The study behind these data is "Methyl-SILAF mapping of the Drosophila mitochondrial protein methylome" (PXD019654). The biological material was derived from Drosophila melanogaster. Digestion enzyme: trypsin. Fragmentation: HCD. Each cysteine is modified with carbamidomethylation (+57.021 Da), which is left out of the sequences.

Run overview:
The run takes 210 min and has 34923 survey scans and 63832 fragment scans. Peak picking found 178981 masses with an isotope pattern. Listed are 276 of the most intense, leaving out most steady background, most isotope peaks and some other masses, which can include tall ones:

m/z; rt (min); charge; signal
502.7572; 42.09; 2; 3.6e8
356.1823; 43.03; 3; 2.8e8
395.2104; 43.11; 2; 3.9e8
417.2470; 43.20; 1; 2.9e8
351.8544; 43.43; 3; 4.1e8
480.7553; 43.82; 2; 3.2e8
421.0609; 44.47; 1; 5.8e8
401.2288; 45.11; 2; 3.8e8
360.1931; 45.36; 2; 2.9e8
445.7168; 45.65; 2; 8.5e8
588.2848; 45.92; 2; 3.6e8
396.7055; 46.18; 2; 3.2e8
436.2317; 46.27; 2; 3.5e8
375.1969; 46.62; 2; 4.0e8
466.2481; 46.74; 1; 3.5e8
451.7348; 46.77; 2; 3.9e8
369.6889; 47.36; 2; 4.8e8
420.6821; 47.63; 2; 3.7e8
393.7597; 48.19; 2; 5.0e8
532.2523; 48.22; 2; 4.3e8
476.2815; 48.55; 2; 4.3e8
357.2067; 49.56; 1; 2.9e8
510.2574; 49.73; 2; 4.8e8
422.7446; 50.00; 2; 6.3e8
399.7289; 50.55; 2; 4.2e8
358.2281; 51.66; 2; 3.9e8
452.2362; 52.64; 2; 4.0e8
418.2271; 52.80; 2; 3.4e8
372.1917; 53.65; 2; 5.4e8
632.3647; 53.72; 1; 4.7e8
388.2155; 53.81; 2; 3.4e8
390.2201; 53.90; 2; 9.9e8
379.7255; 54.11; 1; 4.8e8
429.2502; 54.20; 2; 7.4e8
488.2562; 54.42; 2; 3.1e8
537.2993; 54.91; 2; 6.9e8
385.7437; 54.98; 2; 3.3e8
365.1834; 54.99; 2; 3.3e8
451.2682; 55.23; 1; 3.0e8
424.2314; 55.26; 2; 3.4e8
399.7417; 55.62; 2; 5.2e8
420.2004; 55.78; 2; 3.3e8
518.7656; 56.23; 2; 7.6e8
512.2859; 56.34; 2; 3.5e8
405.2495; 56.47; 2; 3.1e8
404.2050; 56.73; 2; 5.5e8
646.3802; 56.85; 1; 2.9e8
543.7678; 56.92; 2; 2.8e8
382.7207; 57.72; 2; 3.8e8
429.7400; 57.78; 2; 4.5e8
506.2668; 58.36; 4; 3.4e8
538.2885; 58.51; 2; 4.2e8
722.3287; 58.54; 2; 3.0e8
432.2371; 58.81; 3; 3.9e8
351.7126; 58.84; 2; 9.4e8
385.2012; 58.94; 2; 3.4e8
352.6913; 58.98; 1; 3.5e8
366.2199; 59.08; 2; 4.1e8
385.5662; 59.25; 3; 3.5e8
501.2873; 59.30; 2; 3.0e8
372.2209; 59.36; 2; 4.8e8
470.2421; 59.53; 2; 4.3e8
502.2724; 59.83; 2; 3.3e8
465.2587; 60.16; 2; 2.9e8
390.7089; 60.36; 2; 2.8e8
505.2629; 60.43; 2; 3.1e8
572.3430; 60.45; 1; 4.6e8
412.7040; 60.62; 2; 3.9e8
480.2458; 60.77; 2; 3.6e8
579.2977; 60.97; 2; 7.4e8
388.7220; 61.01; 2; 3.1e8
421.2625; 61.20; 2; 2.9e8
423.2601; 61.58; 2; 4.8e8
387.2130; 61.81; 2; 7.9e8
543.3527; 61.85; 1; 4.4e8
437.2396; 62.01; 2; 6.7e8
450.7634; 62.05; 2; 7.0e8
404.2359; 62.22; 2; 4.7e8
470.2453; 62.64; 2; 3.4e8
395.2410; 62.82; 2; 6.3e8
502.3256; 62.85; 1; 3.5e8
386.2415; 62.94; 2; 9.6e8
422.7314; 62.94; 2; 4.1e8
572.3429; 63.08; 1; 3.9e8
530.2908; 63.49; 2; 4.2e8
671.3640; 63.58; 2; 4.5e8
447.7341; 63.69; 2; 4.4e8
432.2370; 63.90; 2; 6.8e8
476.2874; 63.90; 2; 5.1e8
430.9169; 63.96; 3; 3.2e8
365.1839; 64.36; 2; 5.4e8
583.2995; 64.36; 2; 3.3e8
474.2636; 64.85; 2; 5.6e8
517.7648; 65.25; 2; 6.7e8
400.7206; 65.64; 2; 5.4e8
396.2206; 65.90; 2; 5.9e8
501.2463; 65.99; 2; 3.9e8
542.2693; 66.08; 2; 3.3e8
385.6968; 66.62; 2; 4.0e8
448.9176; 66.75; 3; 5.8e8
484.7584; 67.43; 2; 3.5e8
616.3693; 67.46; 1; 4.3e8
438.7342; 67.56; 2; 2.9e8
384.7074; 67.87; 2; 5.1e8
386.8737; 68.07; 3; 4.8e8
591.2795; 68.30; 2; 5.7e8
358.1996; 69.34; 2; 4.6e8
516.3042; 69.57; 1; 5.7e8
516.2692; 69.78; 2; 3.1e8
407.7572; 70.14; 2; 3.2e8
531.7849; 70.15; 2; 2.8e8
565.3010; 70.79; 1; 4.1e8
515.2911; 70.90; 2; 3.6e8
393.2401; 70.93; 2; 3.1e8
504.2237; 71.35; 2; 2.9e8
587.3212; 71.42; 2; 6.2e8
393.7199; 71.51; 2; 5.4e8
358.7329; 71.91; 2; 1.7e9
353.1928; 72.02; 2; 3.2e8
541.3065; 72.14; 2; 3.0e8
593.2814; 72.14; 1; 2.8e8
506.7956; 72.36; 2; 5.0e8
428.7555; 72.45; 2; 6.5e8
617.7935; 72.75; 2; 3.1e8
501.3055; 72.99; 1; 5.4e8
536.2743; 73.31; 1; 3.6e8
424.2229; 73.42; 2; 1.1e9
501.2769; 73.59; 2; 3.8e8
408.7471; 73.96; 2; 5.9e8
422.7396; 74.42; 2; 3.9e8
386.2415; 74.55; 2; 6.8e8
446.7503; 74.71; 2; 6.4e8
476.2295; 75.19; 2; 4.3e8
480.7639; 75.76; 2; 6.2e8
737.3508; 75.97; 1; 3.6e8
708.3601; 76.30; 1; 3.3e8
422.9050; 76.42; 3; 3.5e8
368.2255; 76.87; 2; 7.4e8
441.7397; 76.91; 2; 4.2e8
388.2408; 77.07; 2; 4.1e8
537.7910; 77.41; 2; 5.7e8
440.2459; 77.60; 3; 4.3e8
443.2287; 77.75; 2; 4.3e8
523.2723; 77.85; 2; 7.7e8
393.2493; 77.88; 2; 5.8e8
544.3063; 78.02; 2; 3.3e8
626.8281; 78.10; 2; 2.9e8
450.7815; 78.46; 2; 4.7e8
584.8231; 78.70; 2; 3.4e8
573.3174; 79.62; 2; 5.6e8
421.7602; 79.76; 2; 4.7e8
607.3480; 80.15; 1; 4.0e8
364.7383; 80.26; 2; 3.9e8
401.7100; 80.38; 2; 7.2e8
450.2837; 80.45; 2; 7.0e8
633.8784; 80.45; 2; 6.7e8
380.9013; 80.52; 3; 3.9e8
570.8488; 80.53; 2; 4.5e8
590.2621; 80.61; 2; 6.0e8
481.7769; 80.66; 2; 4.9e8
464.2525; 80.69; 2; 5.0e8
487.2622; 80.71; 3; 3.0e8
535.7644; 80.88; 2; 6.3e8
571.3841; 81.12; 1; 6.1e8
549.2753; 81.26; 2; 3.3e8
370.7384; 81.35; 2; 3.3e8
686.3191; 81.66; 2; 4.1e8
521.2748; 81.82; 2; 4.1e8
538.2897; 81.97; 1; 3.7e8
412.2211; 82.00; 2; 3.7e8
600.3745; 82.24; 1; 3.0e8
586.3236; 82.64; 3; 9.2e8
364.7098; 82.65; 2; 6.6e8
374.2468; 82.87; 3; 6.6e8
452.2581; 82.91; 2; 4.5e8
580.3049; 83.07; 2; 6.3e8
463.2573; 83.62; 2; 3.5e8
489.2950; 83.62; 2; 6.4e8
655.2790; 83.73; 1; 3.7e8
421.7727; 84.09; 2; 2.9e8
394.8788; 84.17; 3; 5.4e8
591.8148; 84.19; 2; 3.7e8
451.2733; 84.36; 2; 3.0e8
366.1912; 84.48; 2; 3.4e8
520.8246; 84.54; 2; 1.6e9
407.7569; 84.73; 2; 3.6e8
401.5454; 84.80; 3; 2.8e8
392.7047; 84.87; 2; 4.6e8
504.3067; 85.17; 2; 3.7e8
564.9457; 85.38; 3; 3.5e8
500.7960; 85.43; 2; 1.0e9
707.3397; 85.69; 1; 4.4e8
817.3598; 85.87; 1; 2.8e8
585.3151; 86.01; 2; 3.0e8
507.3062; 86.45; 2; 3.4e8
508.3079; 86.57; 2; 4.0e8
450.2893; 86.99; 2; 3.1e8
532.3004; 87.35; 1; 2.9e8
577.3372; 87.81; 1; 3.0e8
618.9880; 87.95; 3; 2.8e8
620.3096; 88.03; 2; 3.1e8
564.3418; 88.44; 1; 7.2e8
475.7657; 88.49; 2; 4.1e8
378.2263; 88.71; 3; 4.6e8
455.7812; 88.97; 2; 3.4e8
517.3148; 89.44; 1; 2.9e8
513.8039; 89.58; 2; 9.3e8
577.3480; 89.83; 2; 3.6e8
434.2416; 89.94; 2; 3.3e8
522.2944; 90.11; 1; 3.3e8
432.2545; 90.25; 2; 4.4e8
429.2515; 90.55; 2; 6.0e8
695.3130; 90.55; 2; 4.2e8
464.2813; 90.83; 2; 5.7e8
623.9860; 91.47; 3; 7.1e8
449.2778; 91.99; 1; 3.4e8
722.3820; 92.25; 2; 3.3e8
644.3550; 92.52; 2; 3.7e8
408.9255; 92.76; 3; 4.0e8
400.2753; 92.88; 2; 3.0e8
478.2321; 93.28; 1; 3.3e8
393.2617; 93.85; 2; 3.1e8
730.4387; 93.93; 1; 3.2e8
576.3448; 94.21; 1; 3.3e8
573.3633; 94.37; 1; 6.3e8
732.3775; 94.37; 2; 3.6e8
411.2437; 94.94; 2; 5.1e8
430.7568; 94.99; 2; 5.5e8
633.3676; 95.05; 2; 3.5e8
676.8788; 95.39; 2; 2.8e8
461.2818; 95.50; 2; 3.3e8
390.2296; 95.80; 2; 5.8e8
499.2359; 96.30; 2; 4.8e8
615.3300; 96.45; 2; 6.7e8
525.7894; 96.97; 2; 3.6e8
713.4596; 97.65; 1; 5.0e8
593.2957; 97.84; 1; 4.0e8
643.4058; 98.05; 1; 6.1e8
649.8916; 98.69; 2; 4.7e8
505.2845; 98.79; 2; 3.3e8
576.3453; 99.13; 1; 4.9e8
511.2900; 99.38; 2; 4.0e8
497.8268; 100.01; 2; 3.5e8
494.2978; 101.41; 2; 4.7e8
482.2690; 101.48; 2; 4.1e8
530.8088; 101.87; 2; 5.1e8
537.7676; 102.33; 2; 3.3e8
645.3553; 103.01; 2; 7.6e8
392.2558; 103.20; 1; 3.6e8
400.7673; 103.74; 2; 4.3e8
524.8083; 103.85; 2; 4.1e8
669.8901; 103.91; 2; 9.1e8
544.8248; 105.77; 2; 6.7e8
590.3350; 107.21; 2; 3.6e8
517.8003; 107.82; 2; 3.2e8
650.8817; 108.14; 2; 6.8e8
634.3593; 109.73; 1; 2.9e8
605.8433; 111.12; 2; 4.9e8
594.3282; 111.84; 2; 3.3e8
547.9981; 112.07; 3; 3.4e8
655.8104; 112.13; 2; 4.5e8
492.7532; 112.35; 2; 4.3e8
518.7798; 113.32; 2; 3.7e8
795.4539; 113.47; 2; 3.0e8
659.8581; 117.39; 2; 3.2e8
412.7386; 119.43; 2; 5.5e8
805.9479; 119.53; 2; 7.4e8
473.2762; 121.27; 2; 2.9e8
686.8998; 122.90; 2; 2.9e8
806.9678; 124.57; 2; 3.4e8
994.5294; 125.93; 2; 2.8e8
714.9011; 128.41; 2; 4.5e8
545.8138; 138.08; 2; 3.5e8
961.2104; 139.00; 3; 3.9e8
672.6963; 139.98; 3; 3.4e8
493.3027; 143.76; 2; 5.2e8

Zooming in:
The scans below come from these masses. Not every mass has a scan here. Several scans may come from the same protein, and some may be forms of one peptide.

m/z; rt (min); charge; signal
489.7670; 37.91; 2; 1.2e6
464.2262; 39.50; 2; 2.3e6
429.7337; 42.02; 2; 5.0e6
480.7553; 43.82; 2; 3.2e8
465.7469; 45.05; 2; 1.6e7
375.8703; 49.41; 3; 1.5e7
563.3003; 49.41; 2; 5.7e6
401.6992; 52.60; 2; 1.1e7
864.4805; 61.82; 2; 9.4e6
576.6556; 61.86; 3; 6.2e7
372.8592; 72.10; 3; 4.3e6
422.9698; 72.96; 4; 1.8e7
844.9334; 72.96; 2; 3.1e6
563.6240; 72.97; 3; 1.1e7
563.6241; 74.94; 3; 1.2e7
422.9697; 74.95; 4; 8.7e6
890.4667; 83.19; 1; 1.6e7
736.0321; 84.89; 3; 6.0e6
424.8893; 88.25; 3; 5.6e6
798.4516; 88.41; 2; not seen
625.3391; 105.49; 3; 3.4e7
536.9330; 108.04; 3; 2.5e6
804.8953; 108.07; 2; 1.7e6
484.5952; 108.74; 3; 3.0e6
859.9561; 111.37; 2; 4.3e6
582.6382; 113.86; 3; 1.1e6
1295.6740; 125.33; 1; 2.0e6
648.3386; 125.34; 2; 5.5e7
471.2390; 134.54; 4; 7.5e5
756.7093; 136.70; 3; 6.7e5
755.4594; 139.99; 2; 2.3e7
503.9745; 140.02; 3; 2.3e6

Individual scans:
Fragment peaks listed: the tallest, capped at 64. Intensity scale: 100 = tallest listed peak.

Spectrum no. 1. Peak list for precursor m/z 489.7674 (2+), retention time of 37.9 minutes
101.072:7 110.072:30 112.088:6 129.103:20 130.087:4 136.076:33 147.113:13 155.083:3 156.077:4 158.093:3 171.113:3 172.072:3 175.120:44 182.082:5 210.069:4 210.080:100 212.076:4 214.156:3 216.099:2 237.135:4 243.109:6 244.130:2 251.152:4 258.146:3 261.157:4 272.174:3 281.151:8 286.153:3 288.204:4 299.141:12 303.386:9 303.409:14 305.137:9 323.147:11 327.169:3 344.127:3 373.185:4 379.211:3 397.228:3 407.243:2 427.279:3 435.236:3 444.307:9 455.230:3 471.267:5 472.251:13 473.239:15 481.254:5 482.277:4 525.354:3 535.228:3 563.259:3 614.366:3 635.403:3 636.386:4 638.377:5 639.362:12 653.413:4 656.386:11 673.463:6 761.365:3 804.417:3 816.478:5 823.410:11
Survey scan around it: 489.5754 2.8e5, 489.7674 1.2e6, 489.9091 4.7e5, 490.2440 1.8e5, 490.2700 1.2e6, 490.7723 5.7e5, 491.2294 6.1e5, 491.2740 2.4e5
Ions assigned: 175.120 = y1 +R | 444.307 = y3 +LR | 656.386 = y5 +PD | 397.228 = y6^2 +H | 323.147 = b3 +ANH | 535.228 = b5 +PD | 804.417 = b7 +LR | 427.279 = y3-NH3 | 638.377 = y5-H2O | 639.362 = y5-NH3 | 305.137 = b3-H2O | 158.093 = a2 | 481.254 = p-NH3^2 | 482.277 = int. PDLR | 110.072 = immonium H | 112.088 = immonium R-NH3
Peptide: ANHPDLRR [90%]

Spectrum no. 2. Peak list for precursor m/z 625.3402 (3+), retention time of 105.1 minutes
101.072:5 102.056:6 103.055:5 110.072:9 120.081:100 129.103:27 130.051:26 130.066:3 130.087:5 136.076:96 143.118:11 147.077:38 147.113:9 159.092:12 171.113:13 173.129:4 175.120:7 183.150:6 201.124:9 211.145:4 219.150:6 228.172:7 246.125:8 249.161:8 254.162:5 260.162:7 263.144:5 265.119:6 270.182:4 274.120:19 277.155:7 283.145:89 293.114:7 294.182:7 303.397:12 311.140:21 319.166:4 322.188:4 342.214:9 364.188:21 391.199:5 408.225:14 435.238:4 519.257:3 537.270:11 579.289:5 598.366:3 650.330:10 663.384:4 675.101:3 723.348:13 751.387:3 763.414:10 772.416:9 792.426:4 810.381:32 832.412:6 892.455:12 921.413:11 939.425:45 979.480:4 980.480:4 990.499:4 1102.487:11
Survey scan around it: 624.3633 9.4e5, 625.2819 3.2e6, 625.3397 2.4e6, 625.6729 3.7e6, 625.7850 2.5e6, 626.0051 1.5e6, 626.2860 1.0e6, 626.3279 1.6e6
Ions assigned: 175.120 = y1 +R | 322.188 = y2 +F | 579.289 = y4 +QE | 650.330 = y5 +A | 763.414 = y6 +L | 892.455 = y7 +E | 772.416 = b6 | 435.238 = b7^2 +P | 101.072 = immonium Q | 102.056 = immonium E | 120.081 = immonium F
Peptide: KRVVCEPLELAQEFR [99%]
Probable second peptide in the scan: FYESWENFK [z=2] - 147.113 = y1 | 294.182 = y2 | 311.140 = b2 | 408.225 = y3 | 537.270 = y4 | 723.348 = y5 | 810.381 = y6 | 939.425 = y7 | 1102.487 = y8

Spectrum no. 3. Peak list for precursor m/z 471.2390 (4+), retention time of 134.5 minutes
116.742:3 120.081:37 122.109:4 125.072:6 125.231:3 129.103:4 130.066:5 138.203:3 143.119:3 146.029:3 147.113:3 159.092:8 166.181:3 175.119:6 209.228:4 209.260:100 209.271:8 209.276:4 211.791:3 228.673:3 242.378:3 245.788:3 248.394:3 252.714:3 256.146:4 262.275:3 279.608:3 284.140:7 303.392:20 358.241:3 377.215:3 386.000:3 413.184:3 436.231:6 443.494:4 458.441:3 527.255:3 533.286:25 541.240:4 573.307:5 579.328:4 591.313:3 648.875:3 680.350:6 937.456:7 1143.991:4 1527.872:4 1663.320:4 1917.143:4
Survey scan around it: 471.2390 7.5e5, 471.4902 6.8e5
Ions assigned: 175.119 = y1 +R | 436.231 = y3 +NF | 533.286 = y4 +P | 680.350 = y5 +F | 937.456 = y7 +EQ | 591.313 = b5 | 573.307 = b5-H2O | 413.184 = int. PWE | 541.240 = int. PWEQ | 120.081 = immonium F | 159.092 = immonium W
Peptide: KFDLSAPWEQFPNFR [90%]

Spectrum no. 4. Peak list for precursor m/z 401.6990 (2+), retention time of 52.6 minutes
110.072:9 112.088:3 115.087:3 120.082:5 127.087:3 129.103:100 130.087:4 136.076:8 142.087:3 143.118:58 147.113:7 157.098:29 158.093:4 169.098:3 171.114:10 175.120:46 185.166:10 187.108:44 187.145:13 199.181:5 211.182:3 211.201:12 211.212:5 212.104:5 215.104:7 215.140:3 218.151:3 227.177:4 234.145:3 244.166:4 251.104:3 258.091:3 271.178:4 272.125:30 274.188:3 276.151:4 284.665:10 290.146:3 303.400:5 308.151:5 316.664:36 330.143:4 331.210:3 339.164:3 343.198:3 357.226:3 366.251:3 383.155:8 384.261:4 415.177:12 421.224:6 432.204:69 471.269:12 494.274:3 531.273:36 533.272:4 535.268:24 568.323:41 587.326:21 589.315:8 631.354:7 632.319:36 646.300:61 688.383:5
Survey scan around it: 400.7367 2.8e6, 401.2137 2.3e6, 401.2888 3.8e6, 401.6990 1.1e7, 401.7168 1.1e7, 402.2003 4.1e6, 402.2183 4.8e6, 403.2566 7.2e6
Ions assigned: 175.120 = y1 +R | 432.204 = y3 +PC | 531.273 = y4 +V | 646.300 = y5 +D | 157.098 = b2 +GV | 272.125 = b3 +D | 158.093 = y1-NH3 | 415.177 = y3-NH3 | 129.103 = a2 | 187.108 = int. VD-CO | 215.104 = int. VD | 258.091 = int. PC | 112.088 = immonium R-NH3
Peptide: GVDVPCR [85%]

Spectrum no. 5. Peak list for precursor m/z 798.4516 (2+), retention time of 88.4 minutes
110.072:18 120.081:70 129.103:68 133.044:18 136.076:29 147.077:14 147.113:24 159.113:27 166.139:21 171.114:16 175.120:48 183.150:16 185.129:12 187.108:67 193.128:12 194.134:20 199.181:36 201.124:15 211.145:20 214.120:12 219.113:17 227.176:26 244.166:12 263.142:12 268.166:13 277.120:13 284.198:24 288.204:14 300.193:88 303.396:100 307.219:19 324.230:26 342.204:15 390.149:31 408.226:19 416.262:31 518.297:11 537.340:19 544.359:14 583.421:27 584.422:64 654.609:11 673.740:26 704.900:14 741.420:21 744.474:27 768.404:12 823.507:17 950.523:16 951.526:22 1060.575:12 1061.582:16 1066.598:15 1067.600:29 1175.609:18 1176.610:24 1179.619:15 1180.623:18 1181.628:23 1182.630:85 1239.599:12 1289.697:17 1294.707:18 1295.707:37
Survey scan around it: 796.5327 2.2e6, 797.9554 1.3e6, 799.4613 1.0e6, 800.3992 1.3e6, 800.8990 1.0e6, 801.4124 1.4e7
Ions assigned: none made
Peptide: no confident match

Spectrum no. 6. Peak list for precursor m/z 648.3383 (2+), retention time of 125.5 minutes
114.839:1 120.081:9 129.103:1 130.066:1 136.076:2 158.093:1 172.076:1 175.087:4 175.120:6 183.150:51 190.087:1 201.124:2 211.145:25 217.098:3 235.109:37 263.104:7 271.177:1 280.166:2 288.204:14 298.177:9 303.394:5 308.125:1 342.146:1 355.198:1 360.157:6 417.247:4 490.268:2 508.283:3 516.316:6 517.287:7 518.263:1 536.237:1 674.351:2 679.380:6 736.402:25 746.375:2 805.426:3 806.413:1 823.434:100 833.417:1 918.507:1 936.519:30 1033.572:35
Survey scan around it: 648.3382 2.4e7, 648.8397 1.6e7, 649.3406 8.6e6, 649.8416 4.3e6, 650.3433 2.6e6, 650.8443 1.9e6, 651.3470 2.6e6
Ions assigned: 175.120 = y1 +R | 288.204 = y2 +L | 417.247 = y3 +E | 516.316 = y4 +V | 679.380 = y5 +Y | 736.402 = y6 +G | 823.434 = y7 +S | 936.519 = y8 +L | 1033.572 = y9 +P | 517.287 = y9^2 | 263.104 = b2 +DF | 360.157 = b3 +P | 158.093 = y1-NH3 | 271.177 = y2-NH3 | 805.426 = y7-H2O | 806.413 = y7-NH3 | 918.507 = y8-H2O | 508.283 = y9-H2O^2 | 342.146 = b3-H2O | 235.109 = a2 | 183.150 = int. PL-CO | 201.124 = int. LS | 211.145 = int. PL | 280.166 = int. PLS-H2O | 298.177 = int. PLS | 308.125 = int. SGY | 355.198 = int. PLSG | 518.263 = int. PLSGY | 120.081 = immonium F | 136.076 = immonium Y
Peptide: DFPLSGYVELR [99%]

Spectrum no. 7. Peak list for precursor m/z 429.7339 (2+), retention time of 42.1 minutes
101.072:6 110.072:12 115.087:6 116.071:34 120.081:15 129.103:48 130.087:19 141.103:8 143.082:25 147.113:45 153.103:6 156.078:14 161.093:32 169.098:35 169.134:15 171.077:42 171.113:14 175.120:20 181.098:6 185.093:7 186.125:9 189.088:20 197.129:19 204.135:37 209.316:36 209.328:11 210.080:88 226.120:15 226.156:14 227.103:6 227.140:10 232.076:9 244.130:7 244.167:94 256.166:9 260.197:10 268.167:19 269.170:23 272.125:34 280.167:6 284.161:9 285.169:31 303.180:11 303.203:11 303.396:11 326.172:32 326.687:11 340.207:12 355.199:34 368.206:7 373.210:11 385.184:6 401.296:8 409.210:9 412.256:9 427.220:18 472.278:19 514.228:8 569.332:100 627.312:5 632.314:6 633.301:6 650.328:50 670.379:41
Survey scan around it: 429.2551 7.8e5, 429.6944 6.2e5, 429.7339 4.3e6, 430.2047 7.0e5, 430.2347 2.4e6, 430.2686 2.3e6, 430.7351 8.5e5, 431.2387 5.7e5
Ions assigned: 147.113 = y1 +K | 244.167 = y2 +P | 373.210 = y3 +E | 472.278 = y4 +V | 569.332 = y5 +P | 285.169 = y5^2 | 670.379 = y6 +T | 189.088 = b2 +ST | 129.103 = y1-H2O | 130.087 = y1-NH3 | 226.156 = y2-H2O | 227.140 = y2-NH3 | 355.199 = y3-H2O | 326.687 = y6-H2O^2 | 171.077 = b2-H2O | 272.125 = b3-H2O | 161.093 = a2 | 169.134 = int. PV-CO | 197.129 = int. PV | 227.103 = int. EP | 326.172 = int. PVE | 427.220 = int. TPVE
Peptide: STTPVEPK [99%]

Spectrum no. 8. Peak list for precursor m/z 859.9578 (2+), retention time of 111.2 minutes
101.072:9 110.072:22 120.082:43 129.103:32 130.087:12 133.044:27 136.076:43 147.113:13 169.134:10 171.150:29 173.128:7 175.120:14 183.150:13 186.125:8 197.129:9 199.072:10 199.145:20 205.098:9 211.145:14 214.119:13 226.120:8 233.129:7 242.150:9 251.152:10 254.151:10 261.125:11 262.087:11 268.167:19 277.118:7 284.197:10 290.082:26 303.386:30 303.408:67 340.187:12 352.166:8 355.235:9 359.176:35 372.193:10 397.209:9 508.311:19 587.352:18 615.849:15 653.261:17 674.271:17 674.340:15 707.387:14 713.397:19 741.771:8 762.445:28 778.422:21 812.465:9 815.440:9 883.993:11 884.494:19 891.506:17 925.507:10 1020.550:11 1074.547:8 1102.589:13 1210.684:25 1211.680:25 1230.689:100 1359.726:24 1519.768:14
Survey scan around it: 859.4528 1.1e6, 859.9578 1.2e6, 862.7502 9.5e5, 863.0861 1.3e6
Ions assigned: 147.113 = y1 +K | 707.387 = y5 | 778.422 = y6 +A | 891.506 = y7 +L | 1020.550 = y8 +E | 1230.689 = y10 +PL | 615.849 = y10^2 | 1359.726 = y11 +E | 1519.768 = y12 +C | 199.145 = b2 +VV | 359.176 = b3 +C | 129.103 = y1-H2O | 130.087 = y1-NH3 | 171.150 = a2 | 340.187 = int. EPL | 101.072 = immonium Q | 120.082 = immonium F | 133.044 = immonium C(cam)
Peptide: VVCEPLELAQEFRK as its M+1 isotope [99%]

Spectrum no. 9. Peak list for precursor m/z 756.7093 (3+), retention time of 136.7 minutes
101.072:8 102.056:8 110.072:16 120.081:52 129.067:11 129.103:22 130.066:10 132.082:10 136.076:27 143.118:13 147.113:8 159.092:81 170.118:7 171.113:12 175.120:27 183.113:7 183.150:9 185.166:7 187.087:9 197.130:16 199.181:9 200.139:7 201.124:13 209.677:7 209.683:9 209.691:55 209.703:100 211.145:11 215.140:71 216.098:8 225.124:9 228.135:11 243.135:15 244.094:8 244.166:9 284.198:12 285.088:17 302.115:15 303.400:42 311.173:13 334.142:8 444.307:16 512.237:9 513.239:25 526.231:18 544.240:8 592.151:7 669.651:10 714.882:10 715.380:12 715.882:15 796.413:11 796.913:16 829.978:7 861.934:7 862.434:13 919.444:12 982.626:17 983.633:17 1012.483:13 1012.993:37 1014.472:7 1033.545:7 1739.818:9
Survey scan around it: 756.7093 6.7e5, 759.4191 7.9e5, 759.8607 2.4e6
Ions assigned: 175.120 = y1 +R | 444.307 = y3 +LR | 714.882 = y12^2 | 796.413 = y13^2 +Y | 861.934 = y14^2 +M | 919.444 = y15^2 +D | 1012.483 = y16^2 +W | 243.135 = b2 +EI | 544.240 = b4 +WD | 225.124 = b2-H2O | 526.231 = b4-H2O | 102.056 = a1 | 215.140 = a2 | 110.072 = immonium H | 120.081 = immonium F | 136.076 = immonium Y | 159.092 = immonium W | 715.380 = y12^2 iso1 | 715.882 = y12^2 iso2 | 796.913 = y13^2 iso1 | 862.434 = y14^2 iso1 | 1012.993 = y16^2 iso1
Peptide: EIWDMYGVFFANHPDLRR as its M+2 isotope [90%]

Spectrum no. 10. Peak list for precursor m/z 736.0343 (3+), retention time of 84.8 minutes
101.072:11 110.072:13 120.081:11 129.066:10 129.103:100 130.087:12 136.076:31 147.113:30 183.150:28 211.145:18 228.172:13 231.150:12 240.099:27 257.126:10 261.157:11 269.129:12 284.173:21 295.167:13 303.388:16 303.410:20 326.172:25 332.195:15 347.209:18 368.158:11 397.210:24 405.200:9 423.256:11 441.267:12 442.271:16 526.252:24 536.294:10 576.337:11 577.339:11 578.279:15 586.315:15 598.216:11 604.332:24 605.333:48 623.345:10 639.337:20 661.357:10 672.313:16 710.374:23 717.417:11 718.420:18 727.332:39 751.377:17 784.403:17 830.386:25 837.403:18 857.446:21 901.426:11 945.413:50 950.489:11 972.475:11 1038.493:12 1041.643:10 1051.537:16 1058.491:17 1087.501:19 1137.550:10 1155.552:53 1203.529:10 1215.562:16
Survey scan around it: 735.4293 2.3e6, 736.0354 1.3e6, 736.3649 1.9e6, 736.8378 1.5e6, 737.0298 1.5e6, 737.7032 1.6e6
Ions assigned: 147.113 = y1 +K | 284.173 = y2 +H | 672.313 = y5 +CEV | 830.386 = y7 +SA | 945.413 = y8 +D | 1058.491 = y9 +L | 1155.552 = y10 +P | 578.279 = y10^2 | 228.172 = b2 +VK | 837.403 = b7 | 950.489 = b8 +L | 1051.537 = b9 +T | 129.103 = y1-H2O | 130.087 = y1-NH3 | 1137.550 = y10-H2O | 211.145 = b2-NH3 | 326.172 = int. PLD | 110.072 = immonium H | 136.076 = immonium Y
Peptide: VKTYTDELTPLDSACEVHK [99%]

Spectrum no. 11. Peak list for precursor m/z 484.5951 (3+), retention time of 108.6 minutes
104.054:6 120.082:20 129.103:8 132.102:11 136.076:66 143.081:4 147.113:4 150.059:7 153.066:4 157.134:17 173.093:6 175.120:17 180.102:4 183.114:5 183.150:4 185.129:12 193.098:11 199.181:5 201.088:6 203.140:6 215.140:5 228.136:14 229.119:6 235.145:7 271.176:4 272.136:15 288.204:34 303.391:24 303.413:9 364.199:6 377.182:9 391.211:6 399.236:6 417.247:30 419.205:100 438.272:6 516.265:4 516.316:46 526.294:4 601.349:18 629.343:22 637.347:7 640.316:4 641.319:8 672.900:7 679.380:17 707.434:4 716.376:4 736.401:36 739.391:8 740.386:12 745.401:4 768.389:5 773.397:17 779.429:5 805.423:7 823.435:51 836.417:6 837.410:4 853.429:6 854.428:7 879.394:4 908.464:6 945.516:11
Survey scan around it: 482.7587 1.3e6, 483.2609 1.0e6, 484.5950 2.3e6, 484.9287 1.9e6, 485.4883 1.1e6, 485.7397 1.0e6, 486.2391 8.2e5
Relative to scan 6, the neutral mass is about 156.10 Da heavier. Shared peaks include scan 6's y1, y2, y3, y4, y5, y6 and y7. Shifted by that mass: scan 6's b2 to 419.205 (b3 here).
Ions assigned: 175.120 = y1 +R | 288.204 = y2 +L | 417.247 = y3 +E | 516.316 = y4 +V | 679.380 = y5 +Y | 736.401 = y6 +G | 823.435 = y7 +S | 272.136 = b2 +RD | 419.205 = b3 +F | 629.343 = b5 +PL | 716.376 = b6 +S | 773.397 = b7 +G | 271.176 = y2-NH3 | 399.236 = y3-H2O | 805.423 = y7-H2O | 391.211 = a3 | 601.349 = a5 | 745.401 = a7 | 229.119 = int. VE | 120.082 = immonium F | 136.076 = immonium Y
Peptide: RDFPLSGYVELR [99%]

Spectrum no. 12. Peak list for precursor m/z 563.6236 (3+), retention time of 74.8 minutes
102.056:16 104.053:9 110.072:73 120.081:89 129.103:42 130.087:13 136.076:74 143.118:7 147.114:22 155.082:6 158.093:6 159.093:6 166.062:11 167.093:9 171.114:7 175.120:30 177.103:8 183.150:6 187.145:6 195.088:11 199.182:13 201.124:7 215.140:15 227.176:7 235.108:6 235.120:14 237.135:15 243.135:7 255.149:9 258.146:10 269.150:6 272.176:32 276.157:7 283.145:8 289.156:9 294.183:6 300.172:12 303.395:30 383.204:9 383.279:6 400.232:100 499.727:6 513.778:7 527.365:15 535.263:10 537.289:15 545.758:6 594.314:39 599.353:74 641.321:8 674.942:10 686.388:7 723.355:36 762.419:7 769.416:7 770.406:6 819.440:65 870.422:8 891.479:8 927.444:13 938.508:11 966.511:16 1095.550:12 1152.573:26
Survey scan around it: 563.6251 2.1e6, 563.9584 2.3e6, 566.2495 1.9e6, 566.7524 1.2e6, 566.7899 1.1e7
Ions assigned: 175.120 = y1 +R | 400.232 = y3 +PQ | 537.289 = y4 +H | 269.150 = y4^2 | 594.314 = y5 +G | 723.355 = y6 +E | 870.422 = y7 +F | 927.444 = y8 +G | 545.758 = y9^2 +Y | 383.279 = b3 +RIL | 599.353 = b5 +TD | 762.419 = b6 +Y | 819.440 = b7 +G | 966.511 = b8 +F | 1095.550 = b9 +E | 1152.573 = b10 +G | 158.093 = y1-NH3 | 383.204 = y3-NH3 | 938.508 = a8 | 167.093 = int. GH-CO | 187.145 = int. LT-CO | 195.088 = int. GH | 199.182 = int. IL-CO | 215.140 = int. LT | 227.176 = int. IL | 235.120 = int. HP | 102.056 = immonium E | 110.072 = immonium H | 120.081 = immonium F | 136.076 = immonium Y
Peptide: RILTDYGFEGHPQR [99%]

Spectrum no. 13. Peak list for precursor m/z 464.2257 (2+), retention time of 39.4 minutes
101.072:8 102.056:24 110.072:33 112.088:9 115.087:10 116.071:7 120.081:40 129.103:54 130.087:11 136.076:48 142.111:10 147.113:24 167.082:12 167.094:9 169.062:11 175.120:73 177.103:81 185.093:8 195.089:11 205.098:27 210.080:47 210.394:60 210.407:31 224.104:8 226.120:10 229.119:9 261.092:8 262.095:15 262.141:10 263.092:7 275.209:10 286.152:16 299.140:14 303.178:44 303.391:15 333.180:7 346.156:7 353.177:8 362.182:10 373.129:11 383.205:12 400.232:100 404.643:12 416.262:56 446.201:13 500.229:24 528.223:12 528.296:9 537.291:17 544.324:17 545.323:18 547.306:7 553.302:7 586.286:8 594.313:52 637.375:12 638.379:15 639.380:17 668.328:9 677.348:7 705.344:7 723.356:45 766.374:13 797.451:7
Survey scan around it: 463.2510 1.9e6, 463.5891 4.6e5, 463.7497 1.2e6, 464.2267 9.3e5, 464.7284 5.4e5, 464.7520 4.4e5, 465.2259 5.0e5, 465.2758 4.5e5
Compared with scan 12, this peptide measures about 761.41 Da lighter. Shared peaks include scan 12's y1, y3, y4, y5 and y6. Shifted by that mass: that scan's b8 to 205.098 (b2 here).
Ions assigned: 175.120 = y1 +R | 303.178 = y2 +Q | 400.232 = y3 +P | 537.291 = y4 +H | 594.313 = y5 +G | 723.356 = y6 +E | 362.182 = y6^2 | 205.098 = b2 +GF | 528.223 = b5 +EGH | 286.152 = y2-NH3 | 383.205 = y3-NH3 | 705.344 = y6-H2O | 353.177 = y6-H2O^2 | 177.103 = a2 | 500.229 = a5 | 167.094 = int. GH-CO | 195.089 = int. GH | 226.120 = int. PQ | 101.072 = immonium Q | 102.056 = immonium E | 110.072 = immonium H | 112.088 = immonium R-NH3 | 120.081 = immonium F
Peptide: GFEGHPQR [99%]

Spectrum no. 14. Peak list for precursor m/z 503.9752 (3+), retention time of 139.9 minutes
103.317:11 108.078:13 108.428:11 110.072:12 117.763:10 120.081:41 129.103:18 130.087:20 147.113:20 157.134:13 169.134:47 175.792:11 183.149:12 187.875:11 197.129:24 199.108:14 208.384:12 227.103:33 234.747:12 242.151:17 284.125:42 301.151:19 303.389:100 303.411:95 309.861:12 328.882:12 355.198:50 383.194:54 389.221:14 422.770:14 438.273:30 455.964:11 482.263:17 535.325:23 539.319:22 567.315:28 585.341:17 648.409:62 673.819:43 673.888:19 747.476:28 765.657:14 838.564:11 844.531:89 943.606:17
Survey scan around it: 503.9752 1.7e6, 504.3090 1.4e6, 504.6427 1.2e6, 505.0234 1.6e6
Ions assigned: 147.113 = y1 +K | 535.325 = y4 +QFL | 648.409 = y5 +L | 747.476 = y6 +V | 844.531 = y7 +P | 422.770 = y7^2 | 943.606 = y8 +V | 567.315 = b6 | 129.103 = y1-H2O | 130.087 = y1-NH3 | 157.134 = a2 | 539.319 = a6 | 284.125 = int. PEG | 383.194 = int. PEGV | 389.221 = int. LQF | 438.273 = int. PVLQ | 482.263 = int. PEGVV | 585.341 = int. PVLQF | 120.081 = immonium F
Peptide: IAPEGVVPVLQFLK [90%]

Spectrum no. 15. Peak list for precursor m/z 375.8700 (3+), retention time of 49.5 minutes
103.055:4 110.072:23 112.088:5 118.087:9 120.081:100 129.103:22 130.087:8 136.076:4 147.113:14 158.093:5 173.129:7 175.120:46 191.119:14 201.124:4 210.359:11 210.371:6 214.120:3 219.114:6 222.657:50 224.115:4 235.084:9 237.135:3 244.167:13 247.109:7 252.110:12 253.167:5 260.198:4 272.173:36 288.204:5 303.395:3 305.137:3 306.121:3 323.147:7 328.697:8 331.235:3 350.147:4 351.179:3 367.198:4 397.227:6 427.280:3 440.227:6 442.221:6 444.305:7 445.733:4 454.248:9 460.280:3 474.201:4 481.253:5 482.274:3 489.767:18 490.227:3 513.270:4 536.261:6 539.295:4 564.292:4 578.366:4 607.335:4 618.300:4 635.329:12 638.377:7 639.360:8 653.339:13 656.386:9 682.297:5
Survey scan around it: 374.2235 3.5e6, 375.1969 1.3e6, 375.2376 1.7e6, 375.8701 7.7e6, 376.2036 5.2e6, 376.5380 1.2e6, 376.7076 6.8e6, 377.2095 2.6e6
Against scan 1, the neutral mass is about 147.07 Da heavier. Recurring here: that scan's y1, y3, y5 and y6^2. Shifted by that mass: that scan's b5 to 682.297 (b6 here).
Ions assigned: 175.120 = y1 +R | 444.305 = y3 +LR | 222.657 = y3^2 | 656.386 = y5 +PD | 328.697 = y5^2 | 397.227 = y6^2 +H | 454.248 = y7^2 +N | 489.767 = y8^2 +A | 219.114 = b2 +FA | 682.297 = b6 | 158.093 = y1-NH3 | 427.280 = y3-NH3 | 638.377 = y5-H2O | 639.360 = y5-NH3 | 445.733 = y7-NH3^2 | 481.253 = y8-NH3^2 | 191.119 = a2 | 224.115 = int. NH-CO | 252.110 = int. NH | 323.147 = int. ANH | 350.147 = int. HPD | 482.274 = int. PDLR | 110.072 = immonium H | 112.088 = immonium R-NH3 | 120.081 = immonium F
Peptide: FANHPDLRR [99%]

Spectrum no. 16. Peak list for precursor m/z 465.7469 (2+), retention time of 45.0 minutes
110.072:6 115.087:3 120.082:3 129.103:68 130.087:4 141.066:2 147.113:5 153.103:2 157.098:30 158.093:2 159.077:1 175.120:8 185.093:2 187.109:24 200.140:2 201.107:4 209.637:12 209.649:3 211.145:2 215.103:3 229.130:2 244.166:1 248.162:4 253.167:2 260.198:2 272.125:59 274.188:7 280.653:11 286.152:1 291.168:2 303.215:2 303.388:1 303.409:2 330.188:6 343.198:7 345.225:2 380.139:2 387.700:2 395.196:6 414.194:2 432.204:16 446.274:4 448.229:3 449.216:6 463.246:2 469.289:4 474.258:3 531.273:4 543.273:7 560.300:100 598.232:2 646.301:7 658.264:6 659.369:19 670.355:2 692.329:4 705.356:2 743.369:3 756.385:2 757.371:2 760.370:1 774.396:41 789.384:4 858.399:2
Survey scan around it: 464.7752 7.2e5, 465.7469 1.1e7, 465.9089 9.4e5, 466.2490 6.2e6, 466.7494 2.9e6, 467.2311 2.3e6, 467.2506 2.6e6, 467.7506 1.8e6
Compared with scan 4, the neutral mass is about 128.10 Da heavier. Recurring here: scan 4's b2 and b3. Moved by the same mass: scan 4's y1 to 303.215 (y2 here), y3 to 560.300 (y4 here), y4 to 659.369 (y5 here), y5 to 774.396 (y6 here).
Ions assigned: 147.113 = y1 +K | 303.215 = y2 +R | 463.246 = y3 +C | 560.300 = y4 +P | 280.653 = y4^2 | 659.369 = y5 +V | 330.188 = y5^2 | 774.396 = y6 +D | 387.700 = y6^2 | 157.098 = b2 +GV | 272.125 = b3 +D | 130.087 = y1-NH3 | 543.273 = y4-NH3 | 756.385 = y6-H2O | 757.371 = y6-NH3 | 129.103 = a2 | 187.109 = int. VD-CO | 215.103 = int. VD | 414.194 = int. PCR
Peptide: GVDVPCRK [99%]

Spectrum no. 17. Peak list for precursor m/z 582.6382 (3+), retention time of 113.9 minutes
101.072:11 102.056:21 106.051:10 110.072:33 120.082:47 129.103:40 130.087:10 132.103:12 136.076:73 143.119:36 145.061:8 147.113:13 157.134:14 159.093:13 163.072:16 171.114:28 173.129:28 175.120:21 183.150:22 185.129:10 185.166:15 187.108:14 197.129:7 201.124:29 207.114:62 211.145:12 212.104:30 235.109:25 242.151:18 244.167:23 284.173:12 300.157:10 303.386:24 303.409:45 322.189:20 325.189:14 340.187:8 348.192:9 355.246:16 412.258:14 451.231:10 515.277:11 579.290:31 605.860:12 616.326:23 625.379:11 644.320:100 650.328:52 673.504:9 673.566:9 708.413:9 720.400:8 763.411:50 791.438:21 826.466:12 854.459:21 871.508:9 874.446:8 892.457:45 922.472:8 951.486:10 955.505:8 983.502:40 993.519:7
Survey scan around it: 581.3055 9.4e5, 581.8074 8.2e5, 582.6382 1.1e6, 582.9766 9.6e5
Relative to scan 2, this peptide measures about 128.11 Da lighter. The peaks in common include scan 2's y1, y2, y4, y5, y6 and y7. Shifted by that mass: scan 2's b6 to 644.320 (b5 here).
Ions assigned: 175.120 = y1 +R | 322.189 = y2 +F | 451.231 = y3 +E | 579.290 = y4 +Q | 650.328 = y5 +A | 763.411 = y6 +L | 892.457 = y7 +E | 616.326 = y10^2 +EPL | 355.246 = b3 +RVV | 515.277 = b4 +C | 644.320 = b5 +E | 854.459 = b7 +PL | 983.502 = b8 +E | 874.446 = y7-H2O | 826.466 = a7 | 955.505 = a8 | 340.187 = int. EPL | 101.072 = immonium Q | 102.056 = immonium E | 120.082 = immonium F
Peptide: RVVCEPLELAQEFR [99%]

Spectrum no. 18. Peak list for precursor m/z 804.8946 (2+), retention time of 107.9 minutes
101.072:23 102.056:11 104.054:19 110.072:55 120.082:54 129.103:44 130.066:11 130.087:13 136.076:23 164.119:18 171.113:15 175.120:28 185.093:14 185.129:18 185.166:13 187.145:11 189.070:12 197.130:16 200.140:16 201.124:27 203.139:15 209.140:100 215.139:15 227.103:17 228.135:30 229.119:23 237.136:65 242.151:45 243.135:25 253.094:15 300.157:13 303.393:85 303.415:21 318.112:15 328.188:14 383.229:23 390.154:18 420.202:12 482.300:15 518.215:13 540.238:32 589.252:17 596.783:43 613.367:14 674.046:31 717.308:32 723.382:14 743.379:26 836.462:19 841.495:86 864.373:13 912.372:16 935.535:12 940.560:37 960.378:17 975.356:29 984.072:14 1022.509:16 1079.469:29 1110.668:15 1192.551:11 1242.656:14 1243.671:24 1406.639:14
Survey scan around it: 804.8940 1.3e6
Ions assigned: 203.139 = y2 +IA | 253.094 = b2 +DH | 390.154 = b3 +H | 518.215 = b4 +Q | 589.252 = b5 +A | 717.308 = b6 +Q | 864.373 = b7 +F | 1079.469 = b9 +TN | 540.238 = b9^2 | 1192.551 = b10 +L | 596.783 = b10^2 | 1406.639 = b12 +VD | 185.129 = y2-H2O | 300.157 = y3-H2O | 328.188 = int. LVD | 101.072 = immonium Q | 110.072 = immonium H | 120.082 = immonium F
Peptide: DHHQAQFTNLVDIA [99%]

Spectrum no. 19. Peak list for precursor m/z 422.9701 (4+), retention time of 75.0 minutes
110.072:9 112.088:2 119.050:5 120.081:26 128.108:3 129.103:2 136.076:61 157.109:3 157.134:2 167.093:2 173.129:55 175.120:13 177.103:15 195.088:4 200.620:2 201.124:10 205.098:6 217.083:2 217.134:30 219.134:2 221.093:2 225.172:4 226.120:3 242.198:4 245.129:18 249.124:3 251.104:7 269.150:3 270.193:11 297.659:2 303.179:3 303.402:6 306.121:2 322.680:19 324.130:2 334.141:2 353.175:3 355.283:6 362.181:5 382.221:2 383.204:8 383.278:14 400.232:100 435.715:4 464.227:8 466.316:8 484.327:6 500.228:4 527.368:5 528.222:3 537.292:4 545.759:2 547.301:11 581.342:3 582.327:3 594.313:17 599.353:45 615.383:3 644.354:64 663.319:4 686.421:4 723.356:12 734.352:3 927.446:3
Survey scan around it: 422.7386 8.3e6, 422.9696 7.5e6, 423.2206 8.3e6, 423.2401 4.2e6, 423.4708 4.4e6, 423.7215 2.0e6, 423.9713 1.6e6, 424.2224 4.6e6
Same neutral mass as scan 12, at another charge and at about the same time. Shared peaks include scan 12's y1, y3, y4, y4^2, y5, y6, y8 and y9^2.
Ions assigned: 175.120 = y1 +R | 303.179 = y2 +Q | 400.232 = y3 +P | 200.620 = y3^2 | 537.292 = y4 +H | 269.150 = y4^2 | 594.313 = y5 +G | 297.659 = y5^2 | 723.356 = y6 +E | 362.181 = y6^2 | 435.715 = y7^2 +F | 927.446 = y8 +G | 464.227 = y8^2 | 545.759 = y9^2 +Y | 270.193 = b2 +RI | 383.278 = b3 +L | 484.327 = b4 +T | 599.353 = b5 +D | 157.109 = y1-H2O | 382.221 = y3-H2O | 383.204 = y3-NH3 | 353.175 = y6-H2O^2 | 466.316 = b4-H2O | 581.342 = b5-H2O | 582.327 = b5-NH3 | 242.198 = a2 | 355.283 = a3 | 167.093 = int. GH-CO | 177.103 = int. GF-CO | 195.088 = int. GH | 205.098 = int. GF | 217.083 = int. TD | 221.093 = int. YG | 226.120 = int. PQ | 306.121 = int. EGH-H2O | 324.130 = int. EGH | 334.141 = int. GFE | 110.072 = immonium H | 112.088 = immonium R-NH3 | 120.081 = immonium F | 136.076 = immonium Y
Peptide: RILTDYGFEGHPQR [99%]

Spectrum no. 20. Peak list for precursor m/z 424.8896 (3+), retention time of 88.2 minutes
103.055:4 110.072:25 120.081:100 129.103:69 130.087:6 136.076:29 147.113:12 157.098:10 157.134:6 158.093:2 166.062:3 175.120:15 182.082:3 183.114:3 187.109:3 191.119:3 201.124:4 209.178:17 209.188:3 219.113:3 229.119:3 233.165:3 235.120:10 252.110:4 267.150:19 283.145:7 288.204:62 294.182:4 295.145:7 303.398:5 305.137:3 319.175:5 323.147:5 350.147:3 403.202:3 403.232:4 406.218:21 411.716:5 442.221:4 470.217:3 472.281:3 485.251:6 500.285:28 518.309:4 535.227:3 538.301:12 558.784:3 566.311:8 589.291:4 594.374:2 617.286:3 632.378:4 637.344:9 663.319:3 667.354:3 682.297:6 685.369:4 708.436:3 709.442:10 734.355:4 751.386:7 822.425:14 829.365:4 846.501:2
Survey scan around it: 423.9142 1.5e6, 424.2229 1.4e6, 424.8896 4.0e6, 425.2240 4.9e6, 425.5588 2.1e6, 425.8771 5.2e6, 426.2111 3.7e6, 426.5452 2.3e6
Ions assigned: 175.120 = y1 +R | 288.204 = y2 +L | 403.232 = y3 +D | 500.285 = y4 +P | 637.344 = y5 +H | 319.175 = y5^2 | 751.386 = y6 +N | 822.425 = y7 +A | 411.716 = y7^2 | 485.251 = y8^2 +F | 558.784 = y9^2 +F | 157.098 = b2 +GV | 158.093 = y1-NH3 | 734.355 = y6-NH3 | 403.202 = y7-NH3^2 | 129.103 = a2 | 191.119 = int. FA-CO | 201.124 = int. DL-CO | 219.113 = int. FA | 229.119 = int. DL | 235.120 = int. HP | 252.110 = int. NH | 267.150 = int. FF-CO | 295.145 = int. FF | 323.147 = int. ANH | 350.147 = int. HPD | 470.217 = int. FANH | 110.072 = immonium H | 120.081 = immonium F
Peptide: GVFFANHPDLR [99%]

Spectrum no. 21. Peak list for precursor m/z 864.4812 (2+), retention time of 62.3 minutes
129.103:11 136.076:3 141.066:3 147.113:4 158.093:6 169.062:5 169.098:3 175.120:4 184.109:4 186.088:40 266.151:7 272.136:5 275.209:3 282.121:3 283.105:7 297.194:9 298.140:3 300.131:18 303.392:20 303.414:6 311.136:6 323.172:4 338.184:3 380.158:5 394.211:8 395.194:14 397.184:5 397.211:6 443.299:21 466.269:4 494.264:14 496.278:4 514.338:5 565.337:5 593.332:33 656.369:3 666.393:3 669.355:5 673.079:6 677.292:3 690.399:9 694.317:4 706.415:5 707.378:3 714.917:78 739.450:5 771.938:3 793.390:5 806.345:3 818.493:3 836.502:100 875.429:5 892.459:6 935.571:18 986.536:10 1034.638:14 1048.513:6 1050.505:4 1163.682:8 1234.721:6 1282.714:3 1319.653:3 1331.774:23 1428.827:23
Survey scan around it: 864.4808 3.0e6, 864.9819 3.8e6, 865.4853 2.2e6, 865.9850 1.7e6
Ions assigned: 147.113 = y1 +K | 275.209 = y2 +K | 443.299 = y4 +PA | 514.338 = y5 +A | 739.450 = y7 +PQ | 836.502 = y8 +P | 935.571 = y9 +V | 1034.638 = y10 +V | 1163.682 = y11 +E | 1234.721 = y12 +A | 1331.774 = y13 +P | 666.393 = y13^2 | 1428.827 = y14 +P | 714.917 = y14^2 | 771.938 = y15^2 +N | 186.088 = b2 +NA | 300.131 = b3 +N | 397.184 = b4 +P | 694.317 = b7 +PAE | 793.390 = b8 +V | 892.459 = b9 +V | 129.103 = y1-H2O | 169.062 = b2-NH3 | 282.121 = b3-H2O | 283.105 = b3-NH3 | 380.158 = b4-NH3 | 677.292 = b7-NH3 | 875.429 = b9-NH3 | 158.093 = a2 | 272.136 = a3 | 169.098 = int. PA | 266.151 = int. PPA | 297.194 = int. PAK | 298.140 = int. PAE | 323.172 = int. PPQ | 394.211 = int. PPQA | 395.194 = int. PPAE | 397.211 = int. PAEV | 494.264 = int. PPAEV | 496.278 = int. PAEVV | 593.332 = int. PPAEVV
Peptide: NANPPAEVVPPQAPAKK [99%]

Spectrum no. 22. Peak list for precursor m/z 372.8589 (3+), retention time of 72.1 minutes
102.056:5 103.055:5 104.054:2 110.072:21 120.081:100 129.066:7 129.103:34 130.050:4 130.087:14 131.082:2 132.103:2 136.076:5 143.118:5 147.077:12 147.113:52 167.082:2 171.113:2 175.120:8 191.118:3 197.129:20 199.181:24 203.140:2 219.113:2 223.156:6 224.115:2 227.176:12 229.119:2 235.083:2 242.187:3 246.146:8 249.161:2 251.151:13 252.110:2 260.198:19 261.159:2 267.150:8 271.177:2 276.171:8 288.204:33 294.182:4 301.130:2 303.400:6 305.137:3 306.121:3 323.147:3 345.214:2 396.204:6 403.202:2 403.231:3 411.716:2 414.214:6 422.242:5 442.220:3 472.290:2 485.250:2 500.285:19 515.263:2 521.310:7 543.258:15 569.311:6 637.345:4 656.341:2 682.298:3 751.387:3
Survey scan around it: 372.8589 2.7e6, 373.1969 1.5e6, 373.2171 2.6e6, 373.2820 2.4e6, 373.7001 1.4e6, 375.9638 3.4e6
Compared with scan 20, this peptide measures about 156.09 Da lighter. Shared peaks include that scan's y1, y2, y3, y4, y5, y6, y7^2 and y8^2.
Ions assigned: 175.120 = y1 +R | 288.204 = y2 +L | 403.231 = y3 +D | 500.285 = y4 +P | 637.345 = y5 +H | 751.387 = y6 +N | 411.716 = y7^2 +A | 485.250 = y8^2 +F | 271.177 = y2-NH3 | 403.202 = y7-NH3^2 | 267.150 = a2 | 323.147 = int. ANH | 110.072 = immonium H | 120.081 = immonium F
Peptide: FFANHPDLR [99%]

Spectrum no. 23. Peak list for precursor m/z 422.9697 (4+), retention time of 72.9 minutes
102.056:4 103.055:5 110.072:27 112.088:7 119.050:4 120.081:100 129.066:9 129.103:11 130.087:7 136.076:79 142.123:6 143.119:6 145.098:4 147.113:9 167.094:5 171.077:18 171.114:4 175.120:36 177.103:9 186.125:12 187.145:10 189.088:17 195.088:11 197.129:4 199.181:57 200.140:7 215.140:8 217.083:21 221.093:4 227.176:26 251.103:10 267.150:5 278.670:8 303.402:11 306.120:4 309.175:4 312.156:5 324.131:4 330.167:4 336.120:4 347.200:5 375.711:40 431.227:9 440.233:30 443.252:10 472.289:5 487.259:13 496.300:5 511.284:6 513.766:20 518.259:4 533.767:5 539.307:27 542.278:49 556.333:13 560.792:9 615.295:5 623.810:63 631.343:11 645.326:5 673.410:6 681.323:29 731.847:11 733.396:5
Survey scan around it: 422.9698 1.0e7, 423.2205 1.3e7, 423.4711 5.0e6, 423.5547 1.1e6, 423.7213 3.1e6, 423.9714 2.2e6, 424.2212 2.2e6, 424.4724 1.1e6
Ions assigned: 175.120 = y1 +R | 556.333 = y4 +PQR | 278.670 = y4^2 | 347.200 = y5^2 +H | 375.711 = y6^2 +G | 440.233 = y7^2 +E | 513.766 = y8^2 +F | 542.278 = y9^2 +G | 623.810 = y10^2 +Y | 681.323 = y11^2 +D | 731.847 = y12^2 +T | 227.176 = b2 +IL | 443.252 = b4 +TD | 539.307 = y4-NH3 | 431.227 = y7-H2O^2 | 533.767 = y9-NH3^2 | 615.295 = y10-NH3^2 | 645.326 = b6-H2O | 199.181 = a2 | 167.094 = int. GH-CO | 187.145 = int. LT-CO | 189.088 = int. TD-CO | 195.088 = int. GH | 197.129 = int. LT-H2O | 215.140 = int. LT | 217.083 = int. TD | 221.093 = int. YG | 306.120 = int. EGH-H2O | 312.156 = int. LTD-H2O | 324.131 = int. EGH | 330.167 = int. LTD | 336.120 = int. DYG | 102.056 = immonium E | 110.072 = immonium H | 112.088 = immonium R-NH3 | 120.081 = immonium F | 136.076 = immonium Y
Peptide: ILTDYGFEGHPQRR [99%]

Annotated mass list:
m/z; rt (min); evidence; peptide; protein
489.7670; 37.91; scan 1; ANHPDLRR; ND-30
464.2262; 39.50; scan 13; GFEGHPQR; ND-30
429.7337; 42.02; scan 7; STTPVEPK; ND-30
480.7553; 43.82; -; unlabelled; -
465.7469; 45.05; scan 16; GVDVPCRK; ND-30
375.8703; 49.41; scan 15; FANHPDLRR; ND-30
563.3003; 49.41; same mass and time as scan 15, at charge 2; FANHPDLRR; ND-30
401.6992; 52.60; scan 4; GVDVPCR; ND-30
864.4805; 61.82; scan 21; NANPPAEVVPPQAPAKK; ND-30
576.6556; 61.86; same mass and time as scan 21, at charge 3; NANPPAEVVPPQAPAKK; ND-30
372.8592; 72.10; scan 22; FFANHPDLR; ND-30
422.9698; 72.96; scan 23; ILTDYGFEGHPQRR; ND-30
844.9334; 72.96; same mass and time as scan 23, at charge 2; ILTDYGFEGHPQRR; ND-30
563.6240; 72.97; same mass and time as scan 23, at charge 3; ILTDYGFEGHPQRR; ND-30
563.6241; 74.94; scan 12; RILTDYGFEGHPQR; ND-30
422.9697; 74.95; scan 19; RILTDYGFEGHPQR; ND-30
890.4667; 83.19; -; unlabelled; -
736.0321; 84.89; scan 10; VKTYTDELTPLDSACEVHK; ND-30
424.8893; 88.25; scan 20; GVFFANHPDLR; ND-30
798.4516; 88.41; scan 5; unlabelled; -
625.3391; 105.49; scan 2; KRVVCEPLELAQEFR; ND-30
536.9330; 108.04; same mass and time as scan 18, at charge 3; DHHQAQFTNLVDIA; ND-30
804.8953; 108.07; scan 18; DHHQAQFTNLVDIA; ND-30
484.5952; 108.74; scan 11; RDFPLSGYVELR; ND-30
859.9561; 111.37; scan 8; VVCEPLELAQEFRK as its M+1 isotope; ND-30
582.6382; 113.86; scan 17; RVVCEPLELAQEFR; ND-30
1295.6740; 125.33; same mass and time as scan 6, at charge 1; DFPLSGYVELR; ND-30
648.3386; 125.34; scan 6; DFPLSGYVELR; ND-30
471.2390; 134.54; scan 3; KFDLSAPWEQFPNFR; ND-30
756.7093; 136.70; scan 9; EIWDMYGVFFANHPDLRR as its M+2 isotope; ND-30
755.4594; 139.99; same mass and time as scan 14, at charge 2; IAPEGVVPVLQFLK; ND-30
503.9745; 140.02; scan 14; IAPEGVVPVLQFLK; ND-30

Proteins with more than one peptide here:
- Scans 1, 2, 3, 4, 6, 7, 8, 9, 10, 11, 12, 13, 14, 15, 16, 17, 18, 19, 20, 21, 22 and 23: 21 peptides of NADH dehydrogenase [ubiquinone] iron-sulfur protein 3, mitochondrial (ND-30, Q9VZU4). These scans cover residues 35-42, 90-125, 145-163, 171-213 and 219-265 of its 265 residues.